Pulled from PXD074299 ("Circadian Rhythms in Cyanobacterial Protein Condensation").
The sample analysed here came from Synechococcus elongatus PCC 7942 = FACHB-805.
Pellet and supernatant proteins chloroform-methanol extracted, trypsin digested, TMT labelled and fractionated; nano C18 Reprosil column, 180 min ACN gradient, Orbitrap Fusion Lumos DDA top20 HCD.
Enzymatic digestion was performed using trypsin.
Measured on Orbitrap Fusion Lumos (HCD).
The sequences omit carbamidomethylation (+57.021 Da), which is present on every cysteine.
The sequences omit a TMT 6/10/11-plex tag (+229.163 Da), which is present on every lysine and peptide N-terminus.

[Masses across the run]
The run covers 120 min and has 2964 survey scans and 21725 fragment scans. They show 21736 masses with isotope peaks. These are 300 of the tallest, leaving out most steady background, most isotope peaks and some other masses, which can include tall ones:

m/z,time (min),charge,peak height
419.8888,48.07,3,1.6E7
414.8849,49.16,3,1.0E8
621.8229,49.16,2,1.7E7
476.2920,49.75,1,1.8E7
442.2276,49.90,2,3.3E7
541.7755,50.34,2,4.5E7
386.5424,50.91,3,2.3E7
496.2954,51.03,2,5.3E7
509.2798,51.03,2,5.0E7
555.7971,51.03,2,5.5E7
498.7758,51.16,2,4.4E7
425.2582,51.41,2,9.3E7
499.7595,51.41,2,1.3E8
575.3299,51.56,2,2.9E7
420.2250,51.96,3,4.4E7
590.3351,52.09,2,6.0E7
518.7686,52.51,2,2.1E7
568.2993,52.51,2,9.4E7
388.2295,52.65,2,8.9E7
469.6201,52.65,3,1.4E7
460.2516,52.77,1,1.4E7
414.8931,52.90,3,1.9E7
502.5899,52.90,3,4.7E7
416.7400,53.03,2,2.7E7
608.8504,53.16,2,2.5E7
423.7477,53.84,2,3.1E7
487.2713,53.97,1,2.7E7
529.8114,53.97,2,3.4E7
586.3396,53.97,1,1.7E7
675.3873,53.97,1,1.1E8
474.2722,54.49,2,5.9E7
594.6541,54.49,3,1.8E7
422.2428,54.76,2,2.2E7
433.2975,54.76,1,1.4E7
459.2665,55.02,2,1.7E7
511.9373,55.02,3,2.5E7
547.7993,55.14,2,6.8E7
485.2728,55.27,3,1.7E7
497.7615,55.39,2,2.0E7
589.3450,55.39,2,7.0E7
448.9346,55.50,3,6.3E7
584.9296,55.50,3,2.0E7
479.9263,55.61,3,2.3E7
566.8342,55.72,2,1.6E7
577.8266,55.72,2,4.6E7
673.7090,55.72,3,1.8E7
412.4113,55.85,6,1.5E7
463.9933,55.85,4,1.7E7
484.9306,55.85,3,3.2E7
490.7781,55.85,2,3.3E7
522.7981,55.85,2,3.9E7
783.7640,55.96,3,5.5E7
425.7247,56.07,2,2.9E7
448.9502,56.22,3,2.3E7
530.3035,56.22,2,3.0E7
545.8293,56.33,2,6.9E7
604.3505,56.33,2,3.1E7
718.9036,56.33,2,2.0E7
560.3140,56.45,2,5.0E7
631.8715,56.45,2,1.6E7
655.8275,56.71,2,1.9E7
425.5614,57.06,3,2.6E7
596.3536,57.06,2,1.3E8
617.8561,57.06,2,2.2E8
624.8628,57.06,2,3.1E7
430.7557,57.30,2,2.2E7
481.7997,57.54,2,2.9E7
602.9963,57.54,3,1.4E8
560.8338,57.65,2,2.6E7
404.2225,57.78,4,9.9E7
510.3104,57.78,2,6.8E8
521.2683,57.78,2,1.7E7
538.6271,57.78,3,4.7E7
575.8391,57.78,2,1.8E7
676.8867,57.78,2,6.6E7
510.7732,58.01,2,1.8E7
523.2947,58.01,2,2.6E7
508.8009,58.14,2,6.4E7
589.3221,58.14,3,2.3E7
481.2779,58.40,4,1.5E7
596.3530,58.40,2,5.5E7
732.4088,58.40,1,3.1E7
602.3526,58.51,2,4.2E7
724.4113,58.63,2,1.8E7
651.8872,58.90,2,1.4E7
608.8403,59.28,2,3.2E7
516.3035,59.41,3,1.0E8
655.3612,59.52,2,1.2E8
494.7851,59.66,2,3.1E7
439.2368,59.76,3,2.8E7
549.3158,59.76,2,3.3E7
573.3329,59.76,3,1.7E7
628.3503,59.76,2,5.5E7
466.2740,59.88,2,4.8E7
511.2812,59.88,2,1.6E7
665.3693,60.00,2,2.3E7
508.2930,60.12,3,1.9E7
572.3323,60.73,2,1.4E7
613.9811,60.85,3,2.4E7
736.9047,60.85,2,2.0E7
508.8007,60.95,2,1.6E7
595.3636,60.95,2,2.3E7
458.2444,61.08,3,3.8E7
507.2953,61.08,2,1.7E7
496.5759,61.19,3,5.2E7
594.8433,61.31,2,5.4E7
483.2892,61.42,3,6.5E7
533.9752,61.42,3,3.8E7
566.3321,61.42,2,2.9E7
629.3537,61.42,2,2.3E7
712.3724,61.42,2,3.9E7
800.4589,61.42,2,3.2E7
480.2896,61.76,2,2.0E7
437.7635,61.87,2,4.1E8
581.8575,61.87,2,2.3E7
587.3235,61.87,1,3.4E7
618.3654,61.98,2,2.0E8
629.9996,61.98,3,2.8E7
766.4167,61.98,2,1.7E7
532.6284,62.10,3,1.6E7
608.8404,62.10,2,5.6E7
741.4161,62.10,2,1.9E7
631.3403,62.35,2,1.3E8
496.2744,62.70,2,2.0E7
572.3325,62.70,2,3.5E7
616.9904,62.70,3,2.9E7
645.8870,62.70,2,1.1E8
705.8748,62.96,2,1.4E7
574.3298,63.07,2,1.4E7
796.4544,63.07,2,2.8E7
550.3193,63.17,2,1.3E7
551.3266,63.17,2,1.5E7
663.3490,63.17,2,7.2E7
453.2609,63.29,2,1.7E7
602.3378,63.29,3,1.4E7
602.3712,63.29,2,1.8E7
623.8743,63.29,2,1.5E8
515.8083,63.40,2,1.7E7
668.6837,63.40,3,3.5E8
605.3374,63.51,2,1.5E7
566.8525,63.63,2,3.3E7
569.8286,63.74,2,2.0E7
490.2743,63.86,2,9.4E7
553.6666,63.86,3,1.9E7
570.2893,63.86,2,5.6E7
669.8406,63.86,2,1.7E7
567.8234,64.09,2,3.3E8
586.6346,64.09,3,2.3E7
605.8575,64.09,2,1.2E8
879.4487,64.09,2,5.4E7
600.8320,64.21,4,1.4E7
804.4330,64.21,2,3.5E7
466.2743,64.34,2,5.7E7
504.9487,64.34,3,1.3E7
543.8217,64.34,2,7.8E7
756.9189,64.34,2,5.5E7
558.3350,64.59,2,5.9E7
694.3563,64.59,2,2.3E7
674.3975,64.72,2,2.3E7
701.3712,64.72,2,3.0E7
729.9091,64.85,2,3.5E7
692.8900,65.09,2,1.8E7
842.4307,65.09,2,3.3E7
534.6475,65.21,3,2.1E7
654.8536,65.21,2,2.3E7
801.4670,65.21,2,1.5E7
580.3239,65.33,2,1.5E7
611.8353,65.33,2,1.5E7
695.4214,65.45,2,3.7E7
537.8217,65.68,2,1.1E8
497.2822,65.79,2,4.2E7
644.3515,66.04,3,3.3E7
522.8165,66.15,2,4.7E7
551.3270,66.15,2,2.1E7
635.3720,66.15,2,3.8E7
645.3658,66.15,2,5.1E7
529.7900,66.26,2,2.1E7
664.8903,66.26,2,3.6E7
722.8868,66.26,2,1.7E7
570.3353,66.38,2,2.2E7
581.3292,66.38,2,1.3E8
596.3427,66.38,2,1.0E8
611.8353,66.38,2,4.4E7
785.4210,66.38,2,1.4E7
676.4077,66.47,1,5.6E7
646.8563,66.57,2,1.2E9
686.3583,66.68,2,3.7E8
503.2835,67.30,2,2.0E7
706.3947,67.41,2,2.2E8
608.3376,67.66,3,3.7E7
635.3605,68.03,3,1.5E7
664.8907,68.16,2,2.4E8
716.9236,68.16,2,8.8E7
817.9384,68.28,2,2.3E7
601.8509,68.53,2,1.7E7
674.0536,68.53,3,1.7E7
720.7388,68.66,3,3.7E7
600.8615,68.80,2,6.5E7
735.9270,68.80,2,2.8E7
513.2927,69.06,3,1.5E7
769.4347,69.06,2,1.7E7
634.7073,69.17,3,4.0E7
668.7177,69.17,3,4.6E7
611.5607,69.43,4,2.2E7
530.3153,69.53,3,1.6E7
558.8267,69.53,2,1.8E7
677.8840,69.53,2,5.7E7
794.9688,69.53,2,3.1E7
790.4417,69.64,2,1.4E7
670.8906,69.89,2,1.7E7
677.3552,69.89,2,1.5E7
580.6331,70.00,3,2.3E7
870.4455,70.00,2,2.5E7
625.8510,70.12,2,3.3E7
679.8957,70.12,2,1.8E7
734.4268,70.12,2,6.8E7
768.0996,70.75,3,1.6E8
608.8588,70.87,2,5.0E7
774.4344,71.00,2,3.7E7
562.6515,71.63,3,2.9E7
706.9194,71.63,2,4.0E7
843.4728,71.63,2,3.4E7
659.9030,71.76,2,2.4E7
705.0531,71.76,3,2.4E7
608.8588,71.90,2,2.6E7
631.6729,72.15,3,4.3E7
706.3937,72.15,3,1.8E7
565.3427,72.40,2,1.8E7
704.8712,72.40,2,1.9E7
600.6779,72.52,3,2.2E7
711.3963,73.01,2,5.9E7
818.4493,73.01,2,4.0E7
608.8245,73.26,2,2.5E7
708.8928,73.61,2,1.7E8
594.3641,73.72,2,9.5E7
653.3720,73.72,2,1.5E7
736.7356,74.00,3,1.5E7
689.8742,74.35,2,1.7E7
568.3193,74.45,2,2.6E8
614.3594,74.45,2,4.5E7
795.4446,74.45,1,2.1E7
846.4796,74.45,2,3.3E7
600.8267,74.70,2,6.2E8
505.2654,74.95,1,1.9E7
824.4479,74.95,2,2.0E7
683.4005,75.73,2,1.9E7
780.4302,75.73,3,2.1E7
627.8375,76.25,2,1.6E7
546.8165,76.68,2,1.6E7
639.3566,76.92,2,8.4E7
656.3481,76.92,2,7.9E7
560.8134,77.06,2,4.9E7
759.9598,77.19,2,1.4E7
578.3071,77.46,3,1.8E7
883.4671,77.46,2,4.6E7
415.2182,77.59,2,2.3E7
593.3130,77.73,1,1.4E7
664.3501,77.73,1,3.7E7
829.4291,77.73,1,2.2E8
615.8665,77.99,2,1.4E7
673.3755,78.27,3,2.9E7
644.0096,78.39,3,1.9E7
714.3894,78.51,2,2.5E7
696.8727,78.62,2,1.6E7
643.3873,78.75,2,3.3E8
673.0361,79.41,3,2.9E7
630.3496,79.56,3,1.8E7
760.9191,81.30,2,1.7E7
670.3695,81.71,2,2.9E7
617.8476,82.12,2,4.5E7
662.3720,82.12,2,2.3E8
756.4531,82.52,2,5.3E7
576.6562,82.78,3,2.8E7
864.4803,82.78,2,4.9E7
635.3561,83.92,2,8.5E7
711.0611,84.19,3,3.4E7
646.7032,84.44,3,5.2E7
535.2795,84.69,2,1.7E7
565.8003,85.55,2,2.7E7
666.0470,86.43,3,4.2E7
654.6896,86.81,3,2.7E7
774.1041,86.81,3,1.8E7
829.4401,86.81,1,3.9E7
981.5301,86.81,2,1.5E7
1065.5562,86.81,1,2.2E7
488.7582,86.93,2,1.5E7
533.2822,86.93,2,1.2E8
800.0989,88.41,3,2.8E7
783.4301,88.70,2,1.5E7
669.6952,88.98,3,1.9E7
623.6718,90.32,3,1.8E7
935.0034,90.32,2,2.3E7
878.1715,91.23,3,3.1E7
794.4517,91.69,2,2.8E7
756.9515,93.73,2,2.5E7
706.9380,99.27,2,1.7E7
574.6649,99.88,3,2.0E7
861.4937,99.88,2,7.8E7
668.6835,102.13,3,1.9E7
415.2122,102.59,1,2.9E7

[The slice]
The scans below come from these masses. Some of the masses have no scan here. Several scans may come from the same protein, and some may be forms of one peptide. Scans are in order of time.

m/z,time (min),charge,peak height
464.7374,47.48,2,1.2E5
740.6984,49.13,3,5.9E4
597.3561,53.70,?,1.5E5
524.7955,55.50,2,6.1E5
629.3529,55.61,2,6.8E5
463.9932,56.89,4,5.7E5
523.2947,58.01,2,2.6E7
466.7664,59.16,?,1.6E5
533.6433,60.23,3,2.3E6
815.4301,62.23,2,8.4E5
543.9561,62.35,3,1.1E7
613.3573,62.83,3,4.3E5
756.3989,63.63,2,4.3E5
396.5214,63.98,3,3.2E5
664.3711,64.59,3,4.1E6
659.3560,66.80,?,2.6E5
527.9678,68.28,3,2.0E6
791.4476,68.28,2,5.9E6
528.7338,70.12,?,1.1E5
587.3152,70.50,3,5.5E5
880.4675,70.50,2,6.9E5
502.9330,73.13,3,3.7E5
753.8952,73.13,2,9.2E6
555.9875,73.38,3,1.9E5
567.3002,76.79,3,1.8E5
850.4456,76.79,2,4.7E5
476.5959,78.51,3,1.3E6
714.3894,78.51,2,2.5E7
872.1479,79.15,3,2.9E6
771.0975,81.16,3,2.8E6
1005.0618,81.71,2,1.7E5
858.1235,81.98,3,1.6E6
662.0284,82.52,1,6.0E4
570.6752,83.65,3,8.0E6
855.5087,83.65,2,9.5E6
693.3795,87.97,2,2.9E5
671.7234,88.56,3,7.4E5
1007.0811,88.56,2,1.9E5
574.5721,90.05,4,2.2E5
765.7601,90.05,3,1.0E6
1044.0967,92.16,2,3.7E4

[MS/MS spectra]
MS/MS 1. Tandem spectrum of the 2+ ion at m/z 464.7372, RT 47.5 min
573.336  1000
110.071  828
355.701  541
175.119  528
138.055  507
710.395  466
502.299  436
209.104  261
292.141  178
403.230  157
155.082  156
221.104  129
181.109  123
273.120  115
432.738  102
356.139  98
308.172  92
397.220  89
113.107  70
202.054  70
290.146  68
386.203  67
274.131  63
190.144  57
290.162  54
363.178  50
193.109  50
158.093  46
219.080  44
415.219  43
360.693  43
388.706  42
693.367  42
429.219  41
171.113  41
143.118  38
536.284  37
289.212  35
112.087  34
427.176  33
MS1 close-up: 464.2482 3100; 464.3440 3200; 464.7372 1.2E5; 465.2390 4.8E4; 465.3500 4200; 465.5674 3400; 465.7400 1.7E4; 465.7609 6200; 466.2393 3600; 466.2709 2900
Sequence: none found

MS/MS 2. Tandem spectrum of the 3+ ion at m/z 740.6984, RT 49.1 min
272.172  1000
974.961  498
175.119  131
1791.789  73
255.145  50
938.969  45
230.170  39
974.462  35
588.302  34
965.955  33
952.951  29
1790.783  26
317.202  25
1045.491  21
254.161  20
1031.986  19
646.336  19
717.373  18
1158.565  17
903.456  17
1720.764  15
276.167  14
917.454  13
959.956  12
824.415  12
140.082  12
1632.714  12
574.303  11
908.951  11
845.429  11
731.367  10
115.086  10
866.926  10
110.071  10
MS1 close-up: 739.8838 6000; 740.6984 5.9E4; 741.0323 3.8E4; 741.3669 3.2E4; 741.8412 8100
Sequence: SSGGQAQSSRPSTNTGTDPR
Estimated probability: 99%
Could also be: none
Fragment annotation:
ion	m/z
y1	175.119
y2	272.172
y10	1045.491
b1	317.202
b5	646.336
b6	717.373
b7	845.429
b10^2	588.302
b16^2	866.926
b17^2	917.454
b18^2	974.961
y2-H2O	254.161
y2-NH3	255.145
b10-NH3	1158.565
b18-H2O^2	965.955
whole tag	230.170

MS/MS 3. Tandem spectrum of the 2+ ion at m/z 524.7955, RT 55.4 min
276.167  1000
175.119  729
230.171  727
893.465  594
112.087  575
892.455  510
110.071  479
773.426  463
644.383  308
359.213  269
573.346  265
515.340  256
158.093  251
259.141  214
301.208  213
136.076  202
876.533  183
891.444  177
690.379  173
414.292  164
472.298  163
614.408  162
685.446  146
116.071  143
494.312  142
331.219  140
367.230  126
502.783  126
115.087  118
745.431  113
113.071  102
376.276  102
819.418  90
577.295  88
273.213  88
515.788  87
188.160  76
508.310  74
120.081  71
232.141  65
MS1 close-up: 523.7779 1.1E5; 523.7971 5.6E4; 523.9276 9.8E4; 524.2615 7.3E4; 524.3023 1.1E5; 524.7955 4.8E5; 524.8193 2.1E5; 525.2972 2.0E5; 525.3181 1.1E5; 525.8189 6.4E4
Sequence: ELTAETR
Estimated probability: 99%
Could also be: none
Fragment annotation:
ion	m/z
y1	175.119
y2	276.167
y5	577.295
y6	690.379
b1	359.213
b2	472.298
b3	573.346
b4	644.383
b5	773.426
y1-NH3	158.093
y2-NH3	259.141
a1	331.219
a5	745.431
p-H2O^2	515.788
Imm-R-NH3	112.087
whole tag	230.171

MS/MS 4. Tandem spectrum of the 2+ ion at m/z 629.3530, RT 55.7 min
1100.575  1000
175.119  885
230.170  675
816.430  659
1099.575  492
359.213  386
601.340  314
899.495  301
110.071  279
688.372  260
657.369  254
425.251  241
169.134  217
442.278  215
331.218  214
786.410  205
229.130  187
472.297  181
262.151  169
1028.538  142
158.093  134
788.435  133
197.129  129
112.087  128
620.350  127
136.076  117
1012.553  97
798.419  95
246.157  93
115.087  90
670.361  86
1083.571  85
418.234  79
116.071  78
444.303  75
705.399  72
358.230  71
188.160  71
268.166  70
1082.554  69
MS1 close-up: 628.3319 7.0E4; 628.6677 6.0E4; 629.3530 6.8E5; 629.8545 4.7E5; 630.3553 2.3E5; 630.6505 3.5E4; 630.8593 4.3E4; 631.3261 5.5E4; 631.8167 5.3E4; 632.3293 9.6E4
Sequence: EIESQPVAR
Estimated probability: 99%
Could also be: none
Fragment annotation:
ion	m/z
y1	175.119
y2	246.157
y4	442.278
y6	657.369
y7	786.410
y8	899.495
b1	359.213
b2	472.297
b3	601.340
b4	688.372
b5	816.430
b7	1012.553
y1-NH3	158.093
y2-NH3	229.130
y4-NH3	425.251
b4-H2O	670.361
b5-H2O	798.419
a1	331.218
a2	444.303
a5	788.435
p-H2O^2	620.350
internal PV-CO	169.134
internal PV	197.129
internal PVA	268.166
Imm-R-NH3	112.087
whole tag	230.170

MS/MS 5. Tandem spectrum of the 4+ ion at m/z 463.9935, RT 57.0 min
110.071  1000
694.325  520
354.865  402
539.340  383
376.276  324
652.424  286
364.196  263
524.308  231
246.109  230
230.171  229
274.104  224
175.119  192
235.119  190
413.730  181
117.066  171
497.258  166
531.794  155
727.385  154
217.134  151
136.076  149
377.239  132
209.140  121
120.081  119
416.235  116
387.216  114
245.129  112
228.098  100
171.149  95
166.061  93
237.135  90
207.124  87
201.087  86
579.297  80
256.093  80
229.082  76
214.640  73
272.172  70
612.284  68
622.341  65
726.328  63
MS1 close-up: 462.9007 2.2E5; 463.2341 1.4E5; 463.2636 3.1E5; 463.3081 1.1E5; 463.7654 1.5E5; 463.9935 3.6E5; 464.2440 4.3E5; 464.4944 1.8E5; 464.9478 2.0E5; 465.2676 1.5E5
Sequence: GEYDPHVVPSDRPR
Estimated probability: 99%
Could also be: none
Fragment annotation:
ion	m/z
y1	175.119
y2	272.172
y3^2	214.640
y6	727.385
y6^2	364.196
y7^2	413.730
y9^2	531.794
y9^3	354.865
y10^3	387.216
b2	416.235
b3	579.297
b4	694.325
internal PH-CO	207.124
internal HV-CO	209.140
internal PH	235.119
internal HV	237.135
Imm-H	110.071
Imm-Y	136.076
whole tag	230.171

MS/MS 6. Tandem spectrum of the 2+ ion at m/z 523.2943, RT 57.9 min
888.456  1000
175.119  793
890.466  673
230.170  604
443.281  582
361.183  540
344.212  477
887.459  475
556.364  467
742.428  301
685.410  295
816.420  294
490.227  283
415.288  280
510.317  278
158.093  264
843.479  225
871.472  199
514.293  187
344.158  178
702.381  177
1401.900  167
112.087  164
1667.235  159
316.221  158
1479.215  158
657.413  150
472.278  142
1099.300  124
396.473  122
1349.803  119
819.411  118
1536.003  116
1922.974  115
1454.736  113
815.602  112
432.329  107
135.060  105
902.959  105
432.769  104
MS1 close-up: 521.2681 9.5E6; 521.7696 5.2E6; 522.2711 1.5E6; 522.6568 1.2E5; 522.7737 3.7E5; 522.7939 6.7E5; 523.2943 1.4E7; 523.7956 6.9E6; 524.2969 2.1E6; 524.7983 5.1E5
Sequence: NVLEGER
Estimated probability: 99%
Could also be: none
Fragment annotation:
ion	m/z
y1	175.119
y3	361.183
y4	490.227
y6	702.381
b1	344.212
b2	443.281
b3	556.364
b4	685.410
b5	742.428
b6	871.472
y1-NH3	158.093
y3-NH3	344.158
a1	316.221
a2	415.288
a4	657.413
a6	843.479
p-H2O^2	514.293
Imm-R-NH3	112.087
whole tag	230.170

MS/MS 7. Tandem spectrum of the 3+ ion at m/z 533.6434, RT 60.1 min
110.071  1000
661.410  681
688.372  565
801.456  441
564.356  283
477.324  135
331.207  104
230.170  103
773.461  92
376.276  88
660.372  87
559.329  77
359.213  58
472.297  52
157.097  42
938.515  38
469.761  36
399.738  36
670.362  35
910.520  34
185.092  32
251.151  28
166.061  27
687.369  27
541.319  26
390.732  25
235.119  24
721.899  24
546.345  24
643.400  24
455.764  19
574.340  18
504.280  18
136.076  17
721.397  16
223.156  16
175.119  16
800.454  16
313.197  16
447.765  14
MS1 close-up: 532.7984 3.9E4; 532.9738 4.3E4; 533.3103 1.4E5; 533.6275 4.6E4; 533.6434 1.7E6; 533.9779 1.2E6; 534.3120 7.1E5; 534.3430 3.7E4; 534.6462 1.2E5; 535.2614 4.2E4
Sequence: EISELHPSTK
Estimated probability: 99%
Could also be: none
Fragment annotation:
ion	m/z
y1	376.276
y2	477.324
y3	564.356
y4	661.410
y4^2	331.207
y5^2	399.738
b1	359.213
b2	472.297
b3	559.329
b4	688.372
b5	801.456
b6	938.515
b6^2	469.761
y3-H2O	546.345
y4-H2O	643.400
y5-H2O^2	390.732
y6-NH3^2	447.765
b3-H2O	541.319
b4-H2O	670.362
a4	660.372
a5	773.461
a6	910.520
internal PS-CO	157.097
internal PS	185.092
internal LH-CO	223.156
internal HP	235.119
internal LH	251.151
Imm-H	110.071
whole tag	230.170

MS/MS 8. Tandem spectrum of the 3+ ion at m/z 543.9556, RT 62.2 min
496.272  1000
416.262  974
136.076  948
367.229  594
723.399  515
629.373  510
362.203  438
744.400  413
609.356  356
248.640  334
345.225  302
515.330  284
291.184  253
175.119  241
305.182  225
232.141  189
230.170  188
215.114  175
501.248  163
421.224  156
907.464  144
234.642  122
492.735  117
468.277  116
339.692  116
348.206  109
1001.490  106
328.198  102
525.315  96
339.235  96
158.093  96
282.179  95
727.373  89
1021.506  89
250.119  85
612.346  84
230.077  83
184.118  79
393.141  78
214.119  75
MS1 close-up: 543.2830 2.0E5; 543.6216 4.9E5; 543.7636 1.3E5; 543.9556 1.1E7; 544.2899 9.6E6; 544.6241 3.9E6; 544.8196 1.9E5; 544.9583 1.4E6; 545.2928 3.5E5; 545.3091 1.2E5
Sequence: HELNYDNVALGR
Estimated probability: 99%
Could also be: none
Fragment annotation:
ion	m/z
y1	175.119
y2	232.141
y3	345.225
y4	416.262
y5	515.330
y6	629.373
y7	744.400
y8	907.464
y9	1021.506
b1	367.229
b1^2	184.118
b2	496.272
b2^2	248.640
b3	609.356
b3^2	305.182
b4	723.399
b4^2	362.203
b6	1001.490
b6^2	501.248
y1-NH3	158.093
y2-NH3	215.114
y3-NH3	328.198
y6-NH3	612.346
y7-NH3	727.373
b6-NH3^2	492.735
a1	339.235
a2	468.277
internal NV	214.119
internal DN	230.077
internal NYD	393.141
Imm-Y	136.076
whole tag	230.170

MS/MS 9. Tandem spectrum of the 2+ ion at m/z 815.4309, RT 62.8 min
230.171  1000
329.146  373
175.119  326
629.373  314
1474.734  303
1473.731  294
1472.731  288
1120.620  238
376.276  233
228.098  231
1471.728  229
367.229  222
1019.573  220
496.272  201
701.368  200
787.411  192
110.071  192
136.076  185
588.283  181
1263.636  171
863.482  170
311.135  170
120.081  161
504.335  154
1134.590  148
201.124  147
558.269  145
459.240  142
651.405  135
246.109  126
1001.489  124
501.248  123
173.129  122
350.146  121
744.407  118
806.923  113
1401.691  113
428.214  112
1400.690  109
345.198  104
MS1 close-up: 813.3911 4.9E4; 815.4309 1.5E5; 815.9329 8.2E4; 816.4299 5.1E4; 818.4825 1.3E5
Same neutral mass as scan 8, in a different charge state. Recurring here: that scan's b1, b2, b6, b6^2, y1, y6 and y7.
Sequence: HELNYDNVALGR
Estimated probability: 99%
Could also be: none
Fragment annotation:
ion	m/z
y1	175.119
y6	629.373
y7	744.407
y10	1134.590
y11	1263.636
b1	367.229
b2	496.272
b6	1001.489
b6^2	501.248
b7^2	558.269
p-NH3^2	806.923
internal DNV	329.146
Imm-H	110.071
Imm-Y	136.076
whole tag	230.171

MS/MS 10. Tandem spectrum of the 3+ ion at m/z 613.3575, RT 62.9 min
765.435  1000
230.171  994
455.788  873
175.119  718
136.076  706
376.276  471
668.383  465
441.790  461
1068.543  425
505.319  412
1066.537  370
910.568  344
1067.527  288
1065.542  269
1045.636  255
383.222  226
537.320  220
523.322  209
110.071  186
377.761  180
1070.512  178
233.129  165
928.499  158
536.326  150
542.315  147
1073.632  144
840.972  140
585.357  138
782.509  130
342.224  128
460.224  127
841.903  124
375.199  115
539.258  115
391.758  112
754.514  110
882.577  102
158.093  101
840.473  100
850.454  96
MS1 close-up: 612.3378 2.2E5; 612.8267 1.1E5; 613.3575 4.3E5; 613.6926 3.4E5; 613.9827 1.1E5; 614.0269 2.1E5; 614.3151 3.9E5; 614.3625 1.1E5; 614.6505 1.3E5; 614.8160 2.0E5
Sequence: RPVTVQYPYEK
Estimated probability: 99%
Could also be: none
Fragment annotation:
ion	m/z
y1	376.276
y2	505.319
y3	668.383
y4	765.435
y4^2	383.222
y5	928.499
b4^2	342.224
b5	782.509
b5^2	391.758
b6	910.568
b6^2	455.788
b7	1073.632
b7^2	537.320
a5	754.514
a6	882.577
a7	1045.636
Imm-Y	136.076
whole tag	230.171

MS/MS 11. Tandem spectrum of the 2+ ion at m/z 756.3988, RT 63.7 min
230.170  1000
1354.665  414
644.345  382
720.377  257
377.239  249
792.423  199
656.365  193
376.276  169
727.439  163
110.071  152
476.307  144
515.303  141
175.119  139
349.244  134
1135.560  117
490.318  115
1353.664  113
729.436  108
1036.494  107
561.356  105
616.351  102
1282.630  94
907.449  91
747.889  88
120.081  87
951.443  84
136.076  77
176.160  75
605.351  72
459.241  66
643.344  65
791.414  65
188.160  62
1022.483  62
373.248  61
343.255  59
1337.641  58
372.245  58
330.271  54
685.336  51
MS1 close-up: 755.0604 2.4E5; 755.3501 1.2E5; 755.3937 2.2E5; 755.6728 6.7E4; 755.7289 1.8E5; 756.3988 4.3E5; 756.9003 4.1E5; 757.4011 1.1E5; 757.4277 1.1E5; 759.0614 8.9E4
Sequence: FVEN[Deamidated]ACANK
Estimated probability: 99%
Could also be: none
Fragment annotation:
ion	m/z
y1	376.276
y2	490.318
y3	561.356
y5	792.423
y6	907.449
y7	1036.494
y8	1135.560
b1	377.239
b2	476.307
b3	605.351
b4	720.377
b5	791.414
b6	951.443
b7	1022.483
a1	349.244
p-NH3^2	747.889
Imm-F	120.081
whole tag	230.170

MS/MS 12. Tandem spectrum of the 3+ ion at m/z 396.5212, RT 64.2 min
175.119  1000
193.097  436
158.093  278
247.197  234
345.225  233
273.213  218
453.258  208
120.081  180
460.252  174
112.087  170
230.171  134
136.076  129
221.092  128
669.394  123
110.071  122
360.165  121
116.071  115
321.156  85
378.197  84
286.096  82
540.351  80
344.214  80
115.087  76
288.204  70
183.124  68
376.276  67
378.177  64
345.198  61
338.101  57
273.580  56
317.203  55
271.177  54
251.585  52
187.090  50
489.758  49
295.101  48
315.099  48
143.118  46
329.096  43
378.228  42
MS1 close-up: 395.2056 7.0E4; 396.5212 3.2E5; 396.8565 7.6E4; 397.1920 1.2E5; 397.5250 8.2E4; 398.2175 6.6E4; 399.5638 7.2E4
Sequence: not identified

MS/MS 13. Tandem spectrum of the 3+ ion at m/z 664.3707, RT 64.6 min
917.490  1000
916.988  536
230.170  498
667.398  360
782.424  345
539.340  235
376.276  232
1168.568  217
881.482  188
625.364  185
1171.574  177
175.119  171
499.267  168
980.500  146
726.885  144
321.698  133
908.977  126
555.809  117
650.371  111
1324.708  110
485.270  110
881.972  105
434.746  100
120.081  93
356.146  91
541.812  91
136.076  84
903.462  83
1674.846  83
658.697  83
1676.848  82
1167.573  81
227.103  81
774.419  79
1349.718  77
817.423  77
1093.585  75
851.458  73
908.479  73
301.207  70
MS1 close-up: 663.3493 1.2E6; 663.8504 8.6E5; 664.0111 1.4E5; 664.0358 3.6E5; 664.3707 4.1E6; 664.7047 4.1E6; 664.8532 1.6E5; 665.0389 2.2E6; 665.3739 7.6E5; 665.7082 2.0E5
Sequence: AGQRPEELVDQYK
Estimated probability: 99%
Could also be: none
Fragment annotation:
ion	m/z
y1	376.276
y2	539.340
y3	667.398
y4	782.424
y9	1349.718
b1	301.207
b4^2	321.698
b6^2	434.746
b7^2	499.267
b8^2	555.809
b10	1324.708
b11^2	726.885
y3-NH3	650.371
b4-NH3	625.364
b6-NH3	851.458
b7-NH3	980.500
b8-NH3	1093.585
p-NH3^3	658.697
internal PE	227.103
internal PEE	356.146
Imm-Y	136.076
whole tag	230.170

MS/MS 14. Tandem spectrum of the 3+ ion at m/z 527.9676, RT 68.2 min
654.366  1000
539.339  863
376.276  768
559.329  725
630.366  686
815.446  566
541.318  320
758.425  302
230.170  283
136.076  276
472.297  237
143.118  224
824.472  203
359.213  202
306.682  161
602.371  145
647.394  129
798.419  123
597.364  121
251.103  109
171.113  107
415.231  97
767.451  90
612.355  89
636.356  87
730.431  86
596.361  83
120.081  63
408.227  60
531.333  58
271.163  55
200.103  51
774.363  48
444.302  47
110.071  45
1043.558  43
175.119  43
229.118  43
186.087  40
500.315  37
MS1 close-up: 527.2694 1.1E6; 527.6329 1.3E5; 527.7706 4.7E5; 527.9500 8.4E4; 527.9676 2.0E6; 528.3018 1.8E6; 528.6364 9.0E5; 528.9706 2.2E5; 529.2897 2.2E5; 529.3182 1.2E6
Sequence: ELSAQGLDYK
Estimated probability: 99%
Could also be: none
Fragment annotation:
ion	m/z
y1	376.276
y2	539.339
y3	654.366
y4	767.451
y5	824.472
b1	359.213
b2	472.297
b3	559.329
b4	630.366
b5	758.425
b6	815.446
b8	1043.558
y3-H2O	636.356
b3-H2O	541.318
b6-NH3	798.419
a2	444.302
a3	531.333
a4	602.371
a5	730.431
internal GL-CO	143.118
internal GL	171.113
internal QG	186.087
internal AQ	200.103
internal LD	229.118
Imm-Y	136.076
whole tag	230.170

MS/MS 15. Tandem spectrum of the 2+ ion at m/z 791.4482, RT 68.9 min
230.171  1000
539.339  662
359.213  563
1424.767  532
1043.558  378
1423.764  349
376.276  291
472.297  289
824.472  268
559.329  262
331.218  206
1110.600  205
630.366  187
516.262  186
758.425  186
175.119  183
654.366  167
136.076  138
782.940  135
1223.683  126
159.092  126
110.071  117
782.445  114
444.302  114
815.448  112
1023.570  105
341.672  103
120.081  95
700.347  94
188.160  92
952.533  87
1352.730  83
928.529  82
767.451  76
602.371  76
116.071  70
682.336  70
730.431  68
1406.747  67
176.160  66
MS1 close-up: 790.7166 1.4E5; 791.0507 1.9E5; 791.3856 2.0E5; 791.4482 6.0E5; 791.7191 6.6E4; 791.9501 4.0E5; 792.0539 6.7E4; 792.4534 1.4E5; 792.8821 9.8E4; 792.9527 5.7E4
The same neutral mass as scan 14, at another charge. Shared peaks include that scan's b5, b6, b8, y1, y2, y3, y4 and y5.
Sequence: ELSAQGLDYK
Estimated probability: 99%
Could also be: none
Fragment annotation:
ion	m/z
y1	376.276
y2	539.339
y3	654.366
y4	767.451
y5	824.472
y6	952.533
y7	1023.570
y8	1110.600
y9	1223.683
b1	359.213
b2	472.297
b3	559.329
b4	630.366
b5	758.425
b6	815.448
b7	928.529
b8	1043.558
a1	331.218
a2	444.302
a4	602.371
a5	730.431
p-H2O^2	782.445
p-NH3^2	782.940
Imm-Y	136.076
whole tag	230.171

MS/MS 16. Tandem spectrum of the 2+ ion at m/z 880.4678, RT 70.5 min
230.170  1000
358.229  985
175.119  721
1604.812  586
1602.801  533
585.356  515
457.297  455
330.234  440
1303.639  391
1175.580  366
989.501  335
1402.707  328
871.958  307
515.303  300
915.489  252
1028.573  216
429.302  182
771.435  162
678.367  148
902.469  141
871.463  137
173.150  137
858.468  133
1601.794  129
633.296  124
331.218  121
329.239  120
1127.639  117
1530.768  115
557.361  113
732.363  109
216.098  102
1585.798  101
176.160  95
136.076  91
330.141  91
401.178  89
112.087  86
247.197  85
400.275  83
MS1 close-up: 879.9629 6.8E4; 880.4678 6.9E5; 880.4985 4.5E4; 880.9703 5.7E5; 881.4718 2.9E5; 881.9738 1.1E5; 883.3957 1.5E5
Sequence: QVQWSGIVSQAGDR
Estimated probability: 99%
Could also be: none
Fragment annotation:
ion	m/z
y1	175.119
y6	633.296
y7	732.363
y9	902.469
y10	989.501
y11	1175.580
y12	1303.639
y13	1402.707
b1	358.229
b2	457.297
b3	585.356
b4	771.435
b5	858.468
b6	915.489
b7	1028.573
b8	1127.639
y3-NH3	330.141
y4-NH3	401.178
a1	330.234
a2	429.302
a3	557.361
p-H2O^2	871.463
p-NH3^2	871.958
internal SQ	216.098
Imm-R-NH3	112.087
whole tag	230.170

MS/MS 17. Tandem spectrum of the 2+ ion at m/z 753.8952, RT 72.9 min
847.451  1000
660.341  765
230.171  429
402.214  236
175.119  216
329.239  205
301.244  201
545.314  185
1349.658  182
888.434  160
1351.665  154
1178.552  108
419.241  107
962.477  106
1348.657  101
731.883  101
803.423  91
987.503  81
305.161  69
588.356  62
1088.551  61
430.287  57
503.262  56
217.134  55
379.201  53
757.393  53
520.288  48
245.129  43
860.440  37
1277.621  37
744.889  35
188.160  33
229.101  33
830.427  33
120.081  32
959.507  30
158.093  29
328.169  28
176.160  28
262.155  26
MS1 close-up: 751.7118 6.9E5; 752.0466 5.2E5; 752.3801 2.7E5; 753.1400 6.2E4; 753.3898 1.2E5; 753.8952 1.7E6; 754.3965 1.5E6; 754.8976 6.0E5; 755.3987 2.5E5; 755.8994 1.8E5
Sequence: VTDDPMVTPFR
Estimated probability: 99%
Could also be: none
Fragment annotation:
ion	m/z
y1	175.119
y3	419.241
y4	520.288
y7	847.451
y8	962.477
y10	1178.552
b1	329.239
b2	430.287
b3	545.314
b4	660.341
b5	757.393
b6	888.434
b7	987.503
b8	1088.551
y1-NH3	158.093
y2-NH3	305.161
y3-NH3	402.214
y4-NH3	503.262
y7-NH3	830.427
a1	301.244
a6	860.440
a7	959.507
p-H2O^2	744.889
internal PF-CO	217.134
internal PM	229.101
internal PF	245.129
internal PMV	328.169
Imm-F	120.081
whole tag	230.171

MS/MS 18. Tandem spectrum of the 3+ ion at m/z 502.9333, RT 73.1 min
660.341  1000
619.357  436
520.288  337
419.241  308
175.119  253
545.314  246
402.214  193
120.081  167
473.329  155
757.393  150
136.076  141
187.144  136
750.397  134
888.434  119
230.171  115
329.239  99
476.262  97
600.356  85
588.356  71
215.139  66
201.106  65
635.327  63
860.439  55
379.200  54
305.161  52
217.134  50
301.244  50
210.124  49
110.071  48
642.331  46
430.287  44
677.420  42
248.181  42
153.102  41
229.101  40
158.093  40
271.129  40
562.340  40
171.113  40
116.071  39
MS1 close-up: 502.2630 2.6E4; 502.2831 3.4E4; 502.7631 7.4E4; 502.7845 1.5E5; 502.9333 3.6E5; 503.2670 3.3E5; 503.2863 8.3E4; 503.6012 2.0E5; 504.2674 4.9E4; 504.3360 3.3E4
The same neutral mass as scan 17, at another charge and at about the same time. Recurring here: scan 17's b2, b3, b4, b5, b6, y1, y3 and y4.
Sequence: VTDDPMVTPFR
Estimated probability: 99%
Could also be: none
Fragment annotation:
ion	m/z
y1	175.119
y3	419.241
y3^2	210.124
y4	520.288
y5	619.357
y6	750.397
b1	329.239
b2	430.287
b3	545.314
b4	660.341
b5	757.393
b6	888.434
y1-NH3	158.093
y2-NH3	305.161
y3-NH3	402.214
b4-H2O	642.331
a1	301.244
a6	860.439
internal PM-CO	201.106
internal PM	229.101
Imm-F	120.081
whole tag	230.171

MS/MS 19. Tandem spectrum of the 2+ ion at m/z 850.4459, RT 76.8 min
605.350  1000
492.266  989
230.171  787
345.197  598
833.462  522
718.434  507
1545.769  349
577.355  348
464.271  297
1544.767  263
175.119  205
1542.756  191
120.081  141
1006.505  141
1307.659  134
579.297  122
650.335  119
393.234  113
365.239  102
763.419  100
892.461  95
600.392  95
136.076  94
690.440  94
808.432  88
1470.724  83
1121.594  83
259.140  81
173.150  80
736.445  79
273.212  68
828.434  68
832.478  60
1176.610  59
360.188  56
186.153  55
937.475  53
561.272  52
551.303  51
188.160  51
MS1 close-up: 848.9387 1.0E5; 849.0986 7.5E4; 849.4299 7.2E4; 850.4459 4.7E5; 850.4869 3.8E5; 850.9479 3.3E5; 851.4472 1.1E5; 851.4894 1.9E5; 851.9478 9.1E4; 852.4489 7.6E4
Sequence: YGEALENIGFTTR
Estimated probability: 99%
Could also be: none
Fragment annotation:
ion	m/z
y1	175.119
y7	808.432
y8	937.475
y10	1121.594
y12	1307.659
b1	393.234
b3	579.297
b4	650.335
b5	763.419
b6	892.461
b7	1006.505
b9	1176.610
y2-NH3	259.140
y3-NH3	360.188
a1	365.239
a3	551.303
Imm-F	120.081
Imm-Y	136.076
whole tag	230.171

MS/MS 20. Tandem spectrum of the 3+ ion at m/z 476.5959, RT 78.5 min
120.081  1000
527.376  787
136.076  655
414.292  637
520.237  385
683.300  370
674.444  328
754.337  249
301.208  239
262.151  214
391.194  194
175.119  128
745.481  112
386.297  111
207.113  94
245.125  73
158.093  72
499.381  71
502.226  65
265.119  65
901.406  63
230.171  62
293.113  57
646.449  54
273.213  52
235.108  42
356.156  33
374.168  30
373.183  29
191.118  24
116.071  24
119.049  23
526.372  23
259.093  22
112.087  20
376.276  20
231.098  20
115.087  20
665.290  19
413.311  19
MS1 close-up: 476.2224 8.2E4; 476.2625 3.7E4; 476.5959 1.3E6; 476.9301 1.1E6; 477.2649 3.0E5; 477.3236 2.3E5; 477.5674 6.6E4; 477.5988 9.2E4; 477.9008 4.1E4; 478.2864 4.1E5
Sequence: AILFAYEESR
Estimated probability: 99%
Could also be: none
Fragment annotation:
ion	m/z
y1	175.119
y2	262.151
y3	391.194
y4	520.237
y5	683.300
y6	754.337
y7	901.406
b1	301.208
b2	414.292
b3	527.376
b4	674.444
b5	745.481
y1-NH3	158.093
y2-NH3	245.125
y3-H2O	373.183
y3-NH3	374.168
y4-H2O	502.226
y5-H2O	665.290
a1	273.213
a2	386.297
a3	499.381
a4	646.449
internal AY-CO	207.113
internal EE-CO	231.098
internal AY	235.108
internal EE	259.093
internal YE-CO	265.119
internal YE	293.113
Imm-R-NH3	112.087
Imm-F	120.081
Imm-Y	136.076
whole tag	230.171

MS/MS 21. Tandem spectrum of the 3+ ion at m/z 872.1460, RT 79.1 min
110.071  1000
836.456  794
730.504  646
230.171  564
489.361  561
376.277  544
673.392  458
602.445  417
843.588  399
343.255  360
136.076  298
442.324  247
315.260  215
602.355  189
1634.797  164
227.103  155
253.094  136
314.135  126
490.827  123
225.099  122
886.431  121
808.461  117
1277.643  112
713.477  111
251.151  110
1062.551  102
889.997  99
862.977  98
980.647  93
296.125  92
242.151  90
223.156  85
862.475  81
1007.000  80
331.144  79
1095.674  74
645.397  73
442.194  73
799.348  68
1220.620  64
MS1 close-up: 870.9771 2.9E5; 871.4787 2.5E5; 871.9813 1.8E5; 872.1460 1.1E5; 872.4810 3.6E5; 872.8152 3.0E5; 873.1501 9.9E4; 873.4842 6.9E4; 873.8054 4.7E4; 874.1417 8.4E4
Sequence: IVCAYPESAGLEDHLQIIK
Estimated probability: 99%
Could also be: none
Fragment annotation:
ion	m/z
y1	376.277
y2	489.361
y3	602.445
y4	730.504
y5	843.588
y6	980.647
y6^2	490.827
y7	1095.674
y14^2	889.997
b1	343.255
b2	442.324
b3	602.355
b4	673.392
b5	836.456
b7	1062.551
b9	1220.620
b10	1277.643
b13	1634.797
b14^2	886.431
b16^2	1007.000
y4-NH3	713.477
a1	315.260
a4	645.397
a5	808.461
internal HL-CO	223.156
internal DH-CO	225.099
internal PE	227.103
internal LQ	242.151
internal HL	251.151
internal DH	253.094
internal PES-H2O	296.125
internal PES	314.135
internal VCA	331.144
internal PESAG	442.194
Imm-H	110.071
Imm-Y	136.076
whole tag	230.171

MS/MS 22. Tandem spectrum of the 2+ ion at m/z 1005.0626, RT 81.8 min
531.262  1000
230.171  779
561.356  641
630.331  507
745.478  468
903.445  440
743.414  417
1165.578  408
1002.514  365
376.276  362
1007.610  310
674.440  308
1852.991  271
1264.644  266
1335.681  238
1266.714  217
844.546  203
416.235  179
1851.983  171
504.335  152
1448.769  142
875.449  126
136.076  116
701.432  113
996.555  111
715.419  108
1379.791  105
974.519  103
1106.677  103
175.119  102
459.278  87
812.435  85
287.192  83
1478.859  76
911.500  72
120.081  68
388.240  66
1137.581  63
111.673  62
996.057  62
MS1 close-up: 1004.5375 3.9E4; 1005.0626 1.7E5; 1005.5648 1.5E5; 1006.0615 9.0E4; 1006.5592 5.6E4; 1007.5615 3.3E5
Sequence: GEDVICVYVAIGQK
Estimated probability: 99%
Could also be: none
Fragment annotation:
ion	m/z
y1	376.276
y2	504.335
y3	561.356
y4	674.440
y5	745.478
y6	844.546
y7	1007.610
y8	1106.677
y9	1266.714
y10	1379.791
y11	1478.859
b1	287.192
b2	416.235
b3	531.262
b4	630.331
b5	743.414
b6	903.445
b7	1002.514
b8	1165.578
b9	1264.644
b10	1335.681
b11	1448.769
a2	388.240
a5	715.419
a6	875.449
a7	974.519
a8	1137.581
p-H2O^2	996.057
p-NH3^2	996.555
Imm-Y	136.076
whole tag	230.171

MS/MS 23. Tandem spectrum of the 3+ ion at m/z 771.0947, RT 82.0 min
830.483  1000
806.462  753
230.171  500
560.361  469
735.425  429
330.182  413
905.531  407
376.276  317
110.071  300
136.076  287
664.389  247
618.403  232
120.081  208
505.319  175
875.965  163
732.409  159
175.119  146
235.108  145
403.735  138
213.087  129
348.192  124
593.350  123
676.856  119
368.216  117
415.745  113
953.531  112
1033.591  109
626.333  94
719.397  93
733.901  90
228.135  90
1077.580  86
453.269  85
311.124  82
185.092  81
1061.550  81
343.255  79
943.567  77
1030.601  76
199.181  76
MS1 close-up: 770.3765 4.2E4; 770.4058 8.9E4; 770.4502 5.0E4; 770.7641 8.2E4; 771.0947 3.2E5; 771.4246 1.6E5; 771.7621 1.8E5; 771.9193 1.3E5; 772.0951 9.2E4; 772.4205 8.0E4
Sequence: SYLAAAVQM[Oxidation]TSLPDLEK
Estimated probability: 99%
Could also be: none
Fragment annotation:
ion	m/z
y1	376.276
y2	505.319
y3	618.403
y5	830.483
y5^2	415.745
y6	943.567
y7	1030.601
b3	593.350
b4	664.389
b5	735.425
b6	806.462
b7	905.531
b8	1033.591
internal PD-CO	185.092
internal PD	213.087
internal VQ	228.135
internal YLA	348.192
Imm-Y	136.076
whole tag	230.171

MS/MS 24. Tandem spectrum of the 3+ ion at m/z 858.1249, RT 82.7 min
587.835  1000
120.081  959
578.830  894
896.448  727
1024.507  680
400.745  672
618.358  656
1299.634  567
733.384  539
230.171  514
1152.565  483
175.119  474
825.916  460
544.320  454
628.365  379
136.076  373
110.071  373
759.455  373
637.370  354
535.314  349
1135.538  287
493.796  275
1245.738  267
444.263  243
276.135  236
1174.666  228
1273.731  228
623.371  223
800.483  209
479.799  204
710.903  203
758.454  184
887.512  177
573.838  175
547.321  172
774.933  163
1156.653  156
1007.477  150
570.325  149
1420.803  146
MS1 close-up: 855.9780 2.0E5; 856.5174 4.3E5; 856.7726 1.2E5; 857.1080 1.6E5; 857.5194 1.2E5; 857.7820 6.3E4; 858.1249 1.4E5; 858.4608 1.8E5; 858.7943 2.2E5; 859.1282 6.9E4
Sequence: RVSIDSVTSVFQQYDASSVVR
Estimated probability: 99%
Could also be: none
Fragment annotation:
ion	m/z
y1	175.119
y5	547.321
y6	618.358
y7	733.384
y8	896.448
y9	1024.507
y10	1152.565
y11	1299.634
b5	800.483
b5^2	400.745
b6	887.512
b6^2	444.263
b7^2	493.796
b8^2	544.320
b9	1174.666
b9^2	587.835
b10	1273.731
b10^2	637.370
b11	1420.803
b11^2	710.903
b12^2	774.933
y9-NH3	1007.477
y10-NH3	1135.538
b8-H2O^2	535.314
b9-H2O	1156.653
b9-H2O^2	578.830
b10-H2O^2	628.365
a10	1245.738
internal FQ	276.135
Imm-F	120.081
Imm-Y	136.076
whole tag	230.171

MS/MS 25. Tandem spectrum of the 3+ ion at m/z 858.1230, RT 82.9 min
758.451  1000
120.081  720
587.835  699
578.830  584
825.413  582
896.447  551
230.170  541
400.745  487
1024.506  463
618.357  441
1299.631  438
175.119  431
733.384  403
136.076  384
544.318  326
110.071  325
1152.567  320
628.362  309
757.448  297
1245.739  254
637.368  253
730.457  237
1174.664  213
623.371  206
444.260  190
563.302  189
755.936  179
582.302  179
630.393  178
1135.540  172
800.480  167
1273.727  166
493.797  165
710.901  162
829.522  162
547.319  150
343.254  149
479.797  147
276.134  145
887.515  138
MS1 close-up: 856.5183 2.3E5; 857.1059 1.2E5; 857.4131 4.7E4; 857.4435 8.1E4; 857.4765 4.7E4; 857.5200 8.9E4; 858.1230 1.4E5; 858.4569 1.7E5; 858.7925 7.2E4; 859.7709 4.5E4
The same precursor as scan 24 and at about the same time. Shared peaks include that scan's y1, y5, y6, y7, y8, y9, y10 and y11.
Sequence: RVSIDSVTSVFQQYDASSVVR
Estimated probability: 99%
Could also be: none
Fragment annotation:
ion	m/z
y1	175.119
y5	547.319
y6	618.357
y7	733.384
y8	896.447
y9	1024.506
y10	1152.567
y11	1299.631
b5	800.480
b5^2	400.745
b6	887.515
b6^2	444.260
b7^2	493.797
b8^2	544.318
b9	1174.664
b9^2	587.835
b10	1273.727
b10^2	637.368
b11^2	710.901
y10-NH3	1135.540
b9-H2O^2	578.830
b10-H2O^2	628.362
a10	1245.739
internal FQ	276.134
Imm-F	120.081
Imm-Y	136.076
whole tag	230.170

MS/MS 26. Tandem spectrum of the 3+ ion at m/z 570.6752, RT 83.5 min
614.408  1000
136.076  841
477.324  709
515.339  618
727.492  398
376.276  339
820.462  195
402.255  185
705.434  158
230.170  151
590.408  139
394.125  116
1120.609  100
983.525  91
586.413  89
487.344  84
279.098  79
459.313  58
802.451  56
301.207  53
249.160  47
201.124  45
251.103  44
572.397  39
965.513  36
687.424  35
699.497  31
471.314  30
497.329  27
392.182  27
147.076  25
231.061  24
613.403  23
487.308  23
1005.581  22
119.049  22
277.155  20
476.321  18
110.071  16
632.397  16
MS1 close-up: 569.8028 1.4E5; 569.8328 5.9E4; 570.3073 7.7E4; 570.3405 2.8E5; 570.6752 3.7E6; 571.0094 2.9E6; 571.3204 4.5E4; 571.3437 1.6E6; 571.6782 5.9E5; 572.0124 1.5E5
Sequence: ATLVIYDDLTK
Estimated probability: 99%
Could also be: none
Fragment annotation:
ion	m/z
y1	376.276
y2	477.324
y3	590.408
y4	705.434
y5	820.462
y6	983.525
b1	301.207
b2	402.255
b3	515.339
b4	614.408
b5	727.492
b7	1005.581
b8	1120.609
y2-H2O	459.313
y3-H2O	572.397
y4-H2O	687.424
y5-H2O	802.451
y6-H2O	965.513
b3-H2O	497.329
a3	487.344
a4	586.413
a5	699.497
internal DD	231.061
internal IY-CO	249.160
internal YD-CO	251.103
internal IY	277.155
internal YD	279.098
internal IYD	392.182
internal YDD	394.125
Imm-Y	136.076
whole tag	230.170

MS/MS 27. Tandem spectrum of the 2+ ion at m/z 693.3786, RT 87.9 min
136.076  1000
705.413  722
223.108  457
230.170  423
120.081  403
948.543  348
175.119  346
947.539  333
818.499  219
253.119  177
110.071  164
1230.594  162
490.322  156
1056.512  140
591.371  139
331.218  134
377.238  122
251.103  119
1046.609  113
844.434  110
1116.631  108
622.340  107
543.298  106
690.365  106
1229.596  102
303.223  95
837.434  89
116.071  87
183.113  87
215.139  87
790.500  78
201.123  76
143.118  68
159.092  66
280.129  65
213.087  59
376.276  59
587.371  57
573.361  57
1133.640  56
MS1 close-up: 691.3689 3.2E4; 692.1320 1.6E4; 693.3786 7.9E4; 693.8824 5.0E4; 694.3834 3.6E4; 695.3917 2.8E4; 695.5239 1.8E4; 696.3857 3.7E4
Sequence: FLTNIEVSYA
Estimated probability: 99%
Could also be: none
Fragment annotation:
ion	m/z
y2	253.119
b1	377.238
b2	490.322
b3	591.371
b4	705.413
b5	818.499
b6	947.539
b7	1046.609
b8	1133.640
b3-H2O	573.361
a5	790.500
internal LT	215.139
internal SY-CO	223.108
internal SY	251.103
Imm-F	120.081
Imm-Y	136.076
whole tag	230.170
b6 iso1	948.543

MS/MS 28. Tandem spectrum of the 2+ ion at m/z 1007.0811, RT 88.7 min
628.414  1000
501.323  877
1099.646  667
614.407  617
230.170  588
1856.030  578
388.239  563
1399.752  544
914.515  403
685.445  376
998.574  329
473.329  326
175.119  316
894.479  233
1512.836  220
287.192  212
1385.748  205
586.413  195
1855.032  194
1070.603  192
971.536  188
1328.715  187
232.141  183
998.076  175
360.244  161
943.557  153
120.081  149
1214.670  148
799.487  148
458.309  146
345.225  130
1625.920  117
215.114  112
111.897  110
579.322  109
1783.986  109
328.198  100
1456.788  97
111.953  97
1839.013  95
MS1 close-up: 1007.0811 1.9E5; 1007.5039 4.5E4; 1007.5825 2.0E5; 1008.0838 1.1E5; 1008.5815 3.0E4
Sequence: GTLIANDGVSLDAVLLGR
Estimated probability: 99%
Could also be: none
Fragment annotation:
ion	m/z
y1	175.119
y2	232.141
y3	345.225
y4	458.309
y6	628.414
y9	943.557
y11	1099.646
y12	1214.670
y13	1328.715
y14	1399.752
y15	1512.836
y16	1625.920
b1	287.192
b2	388.239
b3	501.323
b4	614.407
b5	685.445
b6	799.487
b7	914.515
b8	971.536
b9	1070.603
b12	1385.748
b13	1456.788
y2-NH3	215.114
y3-NH3	328.198
a2	360.244
a3	473.329
a4	586.413
p-H2O^2	998.076
p-NH3^2	998.574
whole tag	230.170

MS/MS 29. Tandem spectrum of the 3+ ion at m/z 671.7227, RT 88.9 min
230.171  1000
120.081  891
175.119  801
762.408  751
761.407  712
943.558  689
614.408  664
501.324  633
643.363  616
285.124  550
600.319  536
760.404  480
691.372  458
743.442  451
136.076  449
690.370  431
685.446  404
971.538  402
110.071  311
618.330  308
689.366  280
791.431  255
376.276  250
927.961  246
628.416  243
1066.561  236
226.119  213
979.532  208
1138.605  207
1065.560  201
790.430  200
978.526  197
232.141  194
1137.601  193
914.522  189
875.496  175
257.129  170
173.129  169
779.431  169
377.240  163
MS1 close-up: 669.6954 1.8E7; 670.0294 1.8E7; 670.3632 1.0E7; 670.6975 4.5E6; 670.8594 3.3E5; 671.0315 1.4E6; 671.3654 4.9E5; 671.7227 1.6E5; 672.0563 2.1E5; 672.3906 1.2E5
Same neutral mass as scan 28, in a different charge state and at about the same time. The peaks in common include that scan's b4, b5, b7, b8, y1, y2, y6 and y9.
Sequence: GTLIANDGVSLDAVLLGR
Estimated probability: 99%
Could also be: none
Fragment annotation:
ion	m/z
y1	175.119
y2	232.141
y6	628.416
y7	743.442
y9	943.558
b3	501.324
b4	614.408
b5	685.446
b7	914.522
b8	971.538
y14-H2O^2	691.372
whole tag	230.171

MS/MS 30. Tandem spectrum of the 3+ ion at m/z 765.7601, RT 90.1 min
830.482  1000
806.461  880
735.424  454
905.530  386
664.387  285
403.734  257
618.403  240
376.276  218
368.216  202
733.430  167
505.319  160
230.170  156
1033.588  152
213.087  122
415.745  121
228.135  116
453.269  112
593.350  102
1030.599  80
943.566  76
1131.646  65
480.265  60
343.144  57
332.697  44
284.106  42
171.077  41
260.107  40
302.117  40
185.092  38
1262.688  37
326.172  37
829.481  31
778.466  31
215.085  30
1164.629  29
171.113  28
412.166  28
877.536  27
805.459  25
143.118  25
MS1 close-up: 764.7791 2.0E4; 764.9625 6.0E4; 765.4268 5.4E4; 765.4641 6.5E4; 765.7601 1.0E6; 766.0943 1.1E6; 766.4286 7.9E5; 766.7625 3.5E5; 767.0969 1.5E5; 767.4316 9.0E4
Against scan 23, this peptide measures about 16.00 Da lighter. Recurring here: that scan's b8, y1, y2, y3, y5, y5^2, y6 and y7.
Sequence: SYLAAAVQMTSLPDLEK
Estimated probability: 99%
Could also be: none
Fragment annotation:
ion	m/z
y1	376.276
y2	505.319
y3	618.403
y4	733.430
y5	830.482
y5^2	415.745
y6	943.566
y7	1030.599
y8	1131.646
y9	1262.688
b2	480.265
b3	593.350
b4	664.387
b5	735.424
b6	806.461
b7	905.530
b8	1033.588
b9	1164.629
a6	778.466
a7	877.536
internal AV-CO	143.118
internal AV	171.113
internal PD-CO	185.092
internal PD	213.087
internal VQ	228.135
internal QM	260.107
internal LPD	326.172
whole tag	230.170

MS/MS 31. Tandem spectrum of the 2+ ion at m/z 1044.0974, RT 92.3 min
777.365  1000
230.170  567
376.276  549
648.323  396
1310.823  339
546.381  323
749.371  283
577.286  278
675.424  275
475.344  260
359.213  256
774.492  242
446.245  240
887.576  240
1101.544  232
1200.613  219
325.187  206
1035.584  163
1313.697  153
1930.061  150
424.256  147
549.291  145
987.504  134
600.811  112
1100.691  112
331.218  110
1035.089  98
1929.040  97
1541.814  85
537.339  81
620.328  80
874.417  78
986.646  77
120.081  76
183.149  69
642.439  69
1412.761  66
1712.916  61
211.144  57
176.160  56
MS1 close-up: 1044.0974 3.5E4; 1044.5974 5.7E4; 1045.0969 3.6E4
Sequence: ESMAEPLNVIVEAVK
Estimated probability: 99%
Could also be: none
Fragment annotation:
ion	m/z
y1	376.276
y2	475.344
y3	546.381
y4	675.424
y5	774.492
y6	887.576
y7	986.646
y8	1100.691
y10	1310.823
b1	359.213
b2	446.245
b3	577.286
b4	648.323
b5	777.365
b6	874.417
b7	987.504
b8	1101.544
b9	1200.613
b10	1313.697
b11	1412.761
b12	1541.814
a1	331.218
a3	549.291
a4	620.328
a5	749.371
p-H2O^2	1035.089
p-NH3^2	1035.584
internal PL-CO	183.149
internal PL	211.144
internal PLN	325.187
internal PLNV	424.256
internal PLNVI	537.339
whole tag	230.170

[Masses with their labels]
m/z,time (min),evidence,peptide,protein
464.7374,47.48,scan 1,unknown,-
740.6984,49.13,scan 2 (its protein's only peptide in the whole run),SSGGQAQSSRPSTNTGTDPR,Uncharacterized protein (Q31LP3) (rests on one peptide)
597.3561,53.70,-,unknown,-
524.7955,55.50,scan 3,ELTAETR,psbV
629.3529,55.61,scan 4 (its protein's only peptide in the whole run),EIESQPVAR,Uncharacterized protein (Q31NA9) (rests on one peptide)
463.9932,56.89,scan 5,GEYDPHVVPSDRPR,ndhI
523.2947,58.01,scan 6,NVLEGER,kaiC
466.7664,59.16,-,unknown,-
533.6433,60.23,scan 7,EISELHPSTK,psbV
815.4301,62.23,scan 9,HELNYDNVALGR,ndhI
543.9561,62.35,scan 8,HELNYDNVALGR,ndhI
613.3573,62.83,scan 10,RPVTVQYPYEK,ndhI
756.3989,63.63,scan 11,FVEN[Deamidated]ACANK,kaiC
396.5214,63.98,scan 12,unknown,-
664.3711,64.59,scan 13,AGQRPEELVDQYK,ndhI
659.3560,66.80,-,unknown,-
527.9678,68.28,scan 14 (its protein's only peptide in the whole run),ELSAQGLDYK,atpG (rests on one peptide)
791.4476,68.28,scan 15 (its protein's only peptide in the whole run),ELSAQGLDYK,atpG (rests on one peptide)
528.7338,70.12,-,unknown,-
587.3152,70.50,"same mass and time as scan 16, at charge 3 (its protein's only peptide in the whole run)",QVQWSGIVSQAGDR,Purine nucleoside phosphorylase (Q31RE1) (rests on one peptide)
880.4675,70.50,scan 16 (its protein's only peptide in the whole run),QVQWSGIVSQAGDR,Purine nucleoside phosphorylase (Q31RE1) (rests on one peptide)
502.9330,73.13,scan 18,VTDDPMVTPFR,ndhI
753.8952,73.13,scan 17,VTDDPMVTPFR,ndhI
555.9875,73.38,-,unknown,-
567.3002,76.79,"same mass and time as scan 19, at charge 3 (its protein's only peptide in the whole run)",YGEALENIGFTTR,Synpcc7942_1593 (rests on one peptide)
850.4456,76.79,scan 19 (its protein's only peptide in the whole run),YGEALENIGFTTR,Synpcc7942_1593 (rests on one peptide)
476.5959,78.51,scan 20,AILFAYEESR,kaiC
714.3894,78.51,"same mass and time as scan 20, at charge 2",AILFAYEESR,kaiC
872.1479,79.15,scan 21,IVCAYPESAGLEDHLQIIK,kaiC
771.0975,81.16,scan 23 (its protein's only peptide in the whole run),SYLAAAVQM[Oxidation]TSLPDLEK,Nitrilase-like (Q31KN1) (rests on one peptide)
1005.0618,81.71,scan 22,GEDVICVYVAIGQK,atpA
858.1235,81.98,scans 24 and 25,RVSIDSVTSVFQQYDASSVVR,kaiC
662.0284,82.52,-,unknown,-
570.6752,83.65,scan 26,ATLVIYDDLTK,atpA
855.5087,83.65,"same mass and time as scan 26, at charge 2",ATLVIYDDLTK,atpA
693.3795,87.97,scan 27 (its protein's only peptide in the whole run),FLTNIEVSYA,HicB-like antitoxin of toxin-antitoxin system domain-containing protein (Q31PW8) (rests on one peptide)
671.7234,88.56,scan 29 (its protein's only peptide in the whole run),GTLIANDGVSLDAVLLGR,Uncharacterized protein (Q31KV8) (rests on one peptide)
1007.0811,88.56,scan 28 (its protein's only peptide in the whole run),GTLIANDGVSLDAVLLGR,Uncharacterized protein (Q31KV8) (rests on one peptide)
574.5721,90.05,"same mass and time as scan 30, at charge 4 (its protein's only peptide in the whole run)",SYLAAAVQMTSLPDLEK,Nitrilase-like (Q31KN1) (rests on one peptide)
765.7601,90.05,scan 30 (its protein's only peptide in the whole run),SYLAAAVQMTSLPDLEK,Nitrilase-like (Q31KN1) (rests on one peptide)
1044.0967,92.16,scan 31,ESMAEPLNVIVEAVK,mreB

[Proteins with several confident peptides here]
- Scans 3 and 7: 2 peptides of Photosystem II extrinsic protein V (psbV, Q31LM9). These scans cover residues 32-38 and 117-126 of its 167 residues.
- Scans 5, 8, 9, 10, 13, 17 and 18: 5 peptides of NAD(P)H-quinone oxidoreductase subunit I (ndhI, Q31NJ5). These scans cover residues 36-46, 133-144, 149-159 and 167-193 of its 202 residues.
- Scans 6, 11, 20, 21, 24 and 25: 5 peptides of Circadian clock oscillator protein KaiC (kaiC, Q79PF4). These scans cover residues 141-161, 209-215, 301-309, 312-321 and 346-364 of its 519 residues.
- Scans 22 and 26: 2 peptides of ATP synthase subunit alpha (atpA, Q31RF1). These scans cover residues 189-202 and 256-266 of its 505 residues.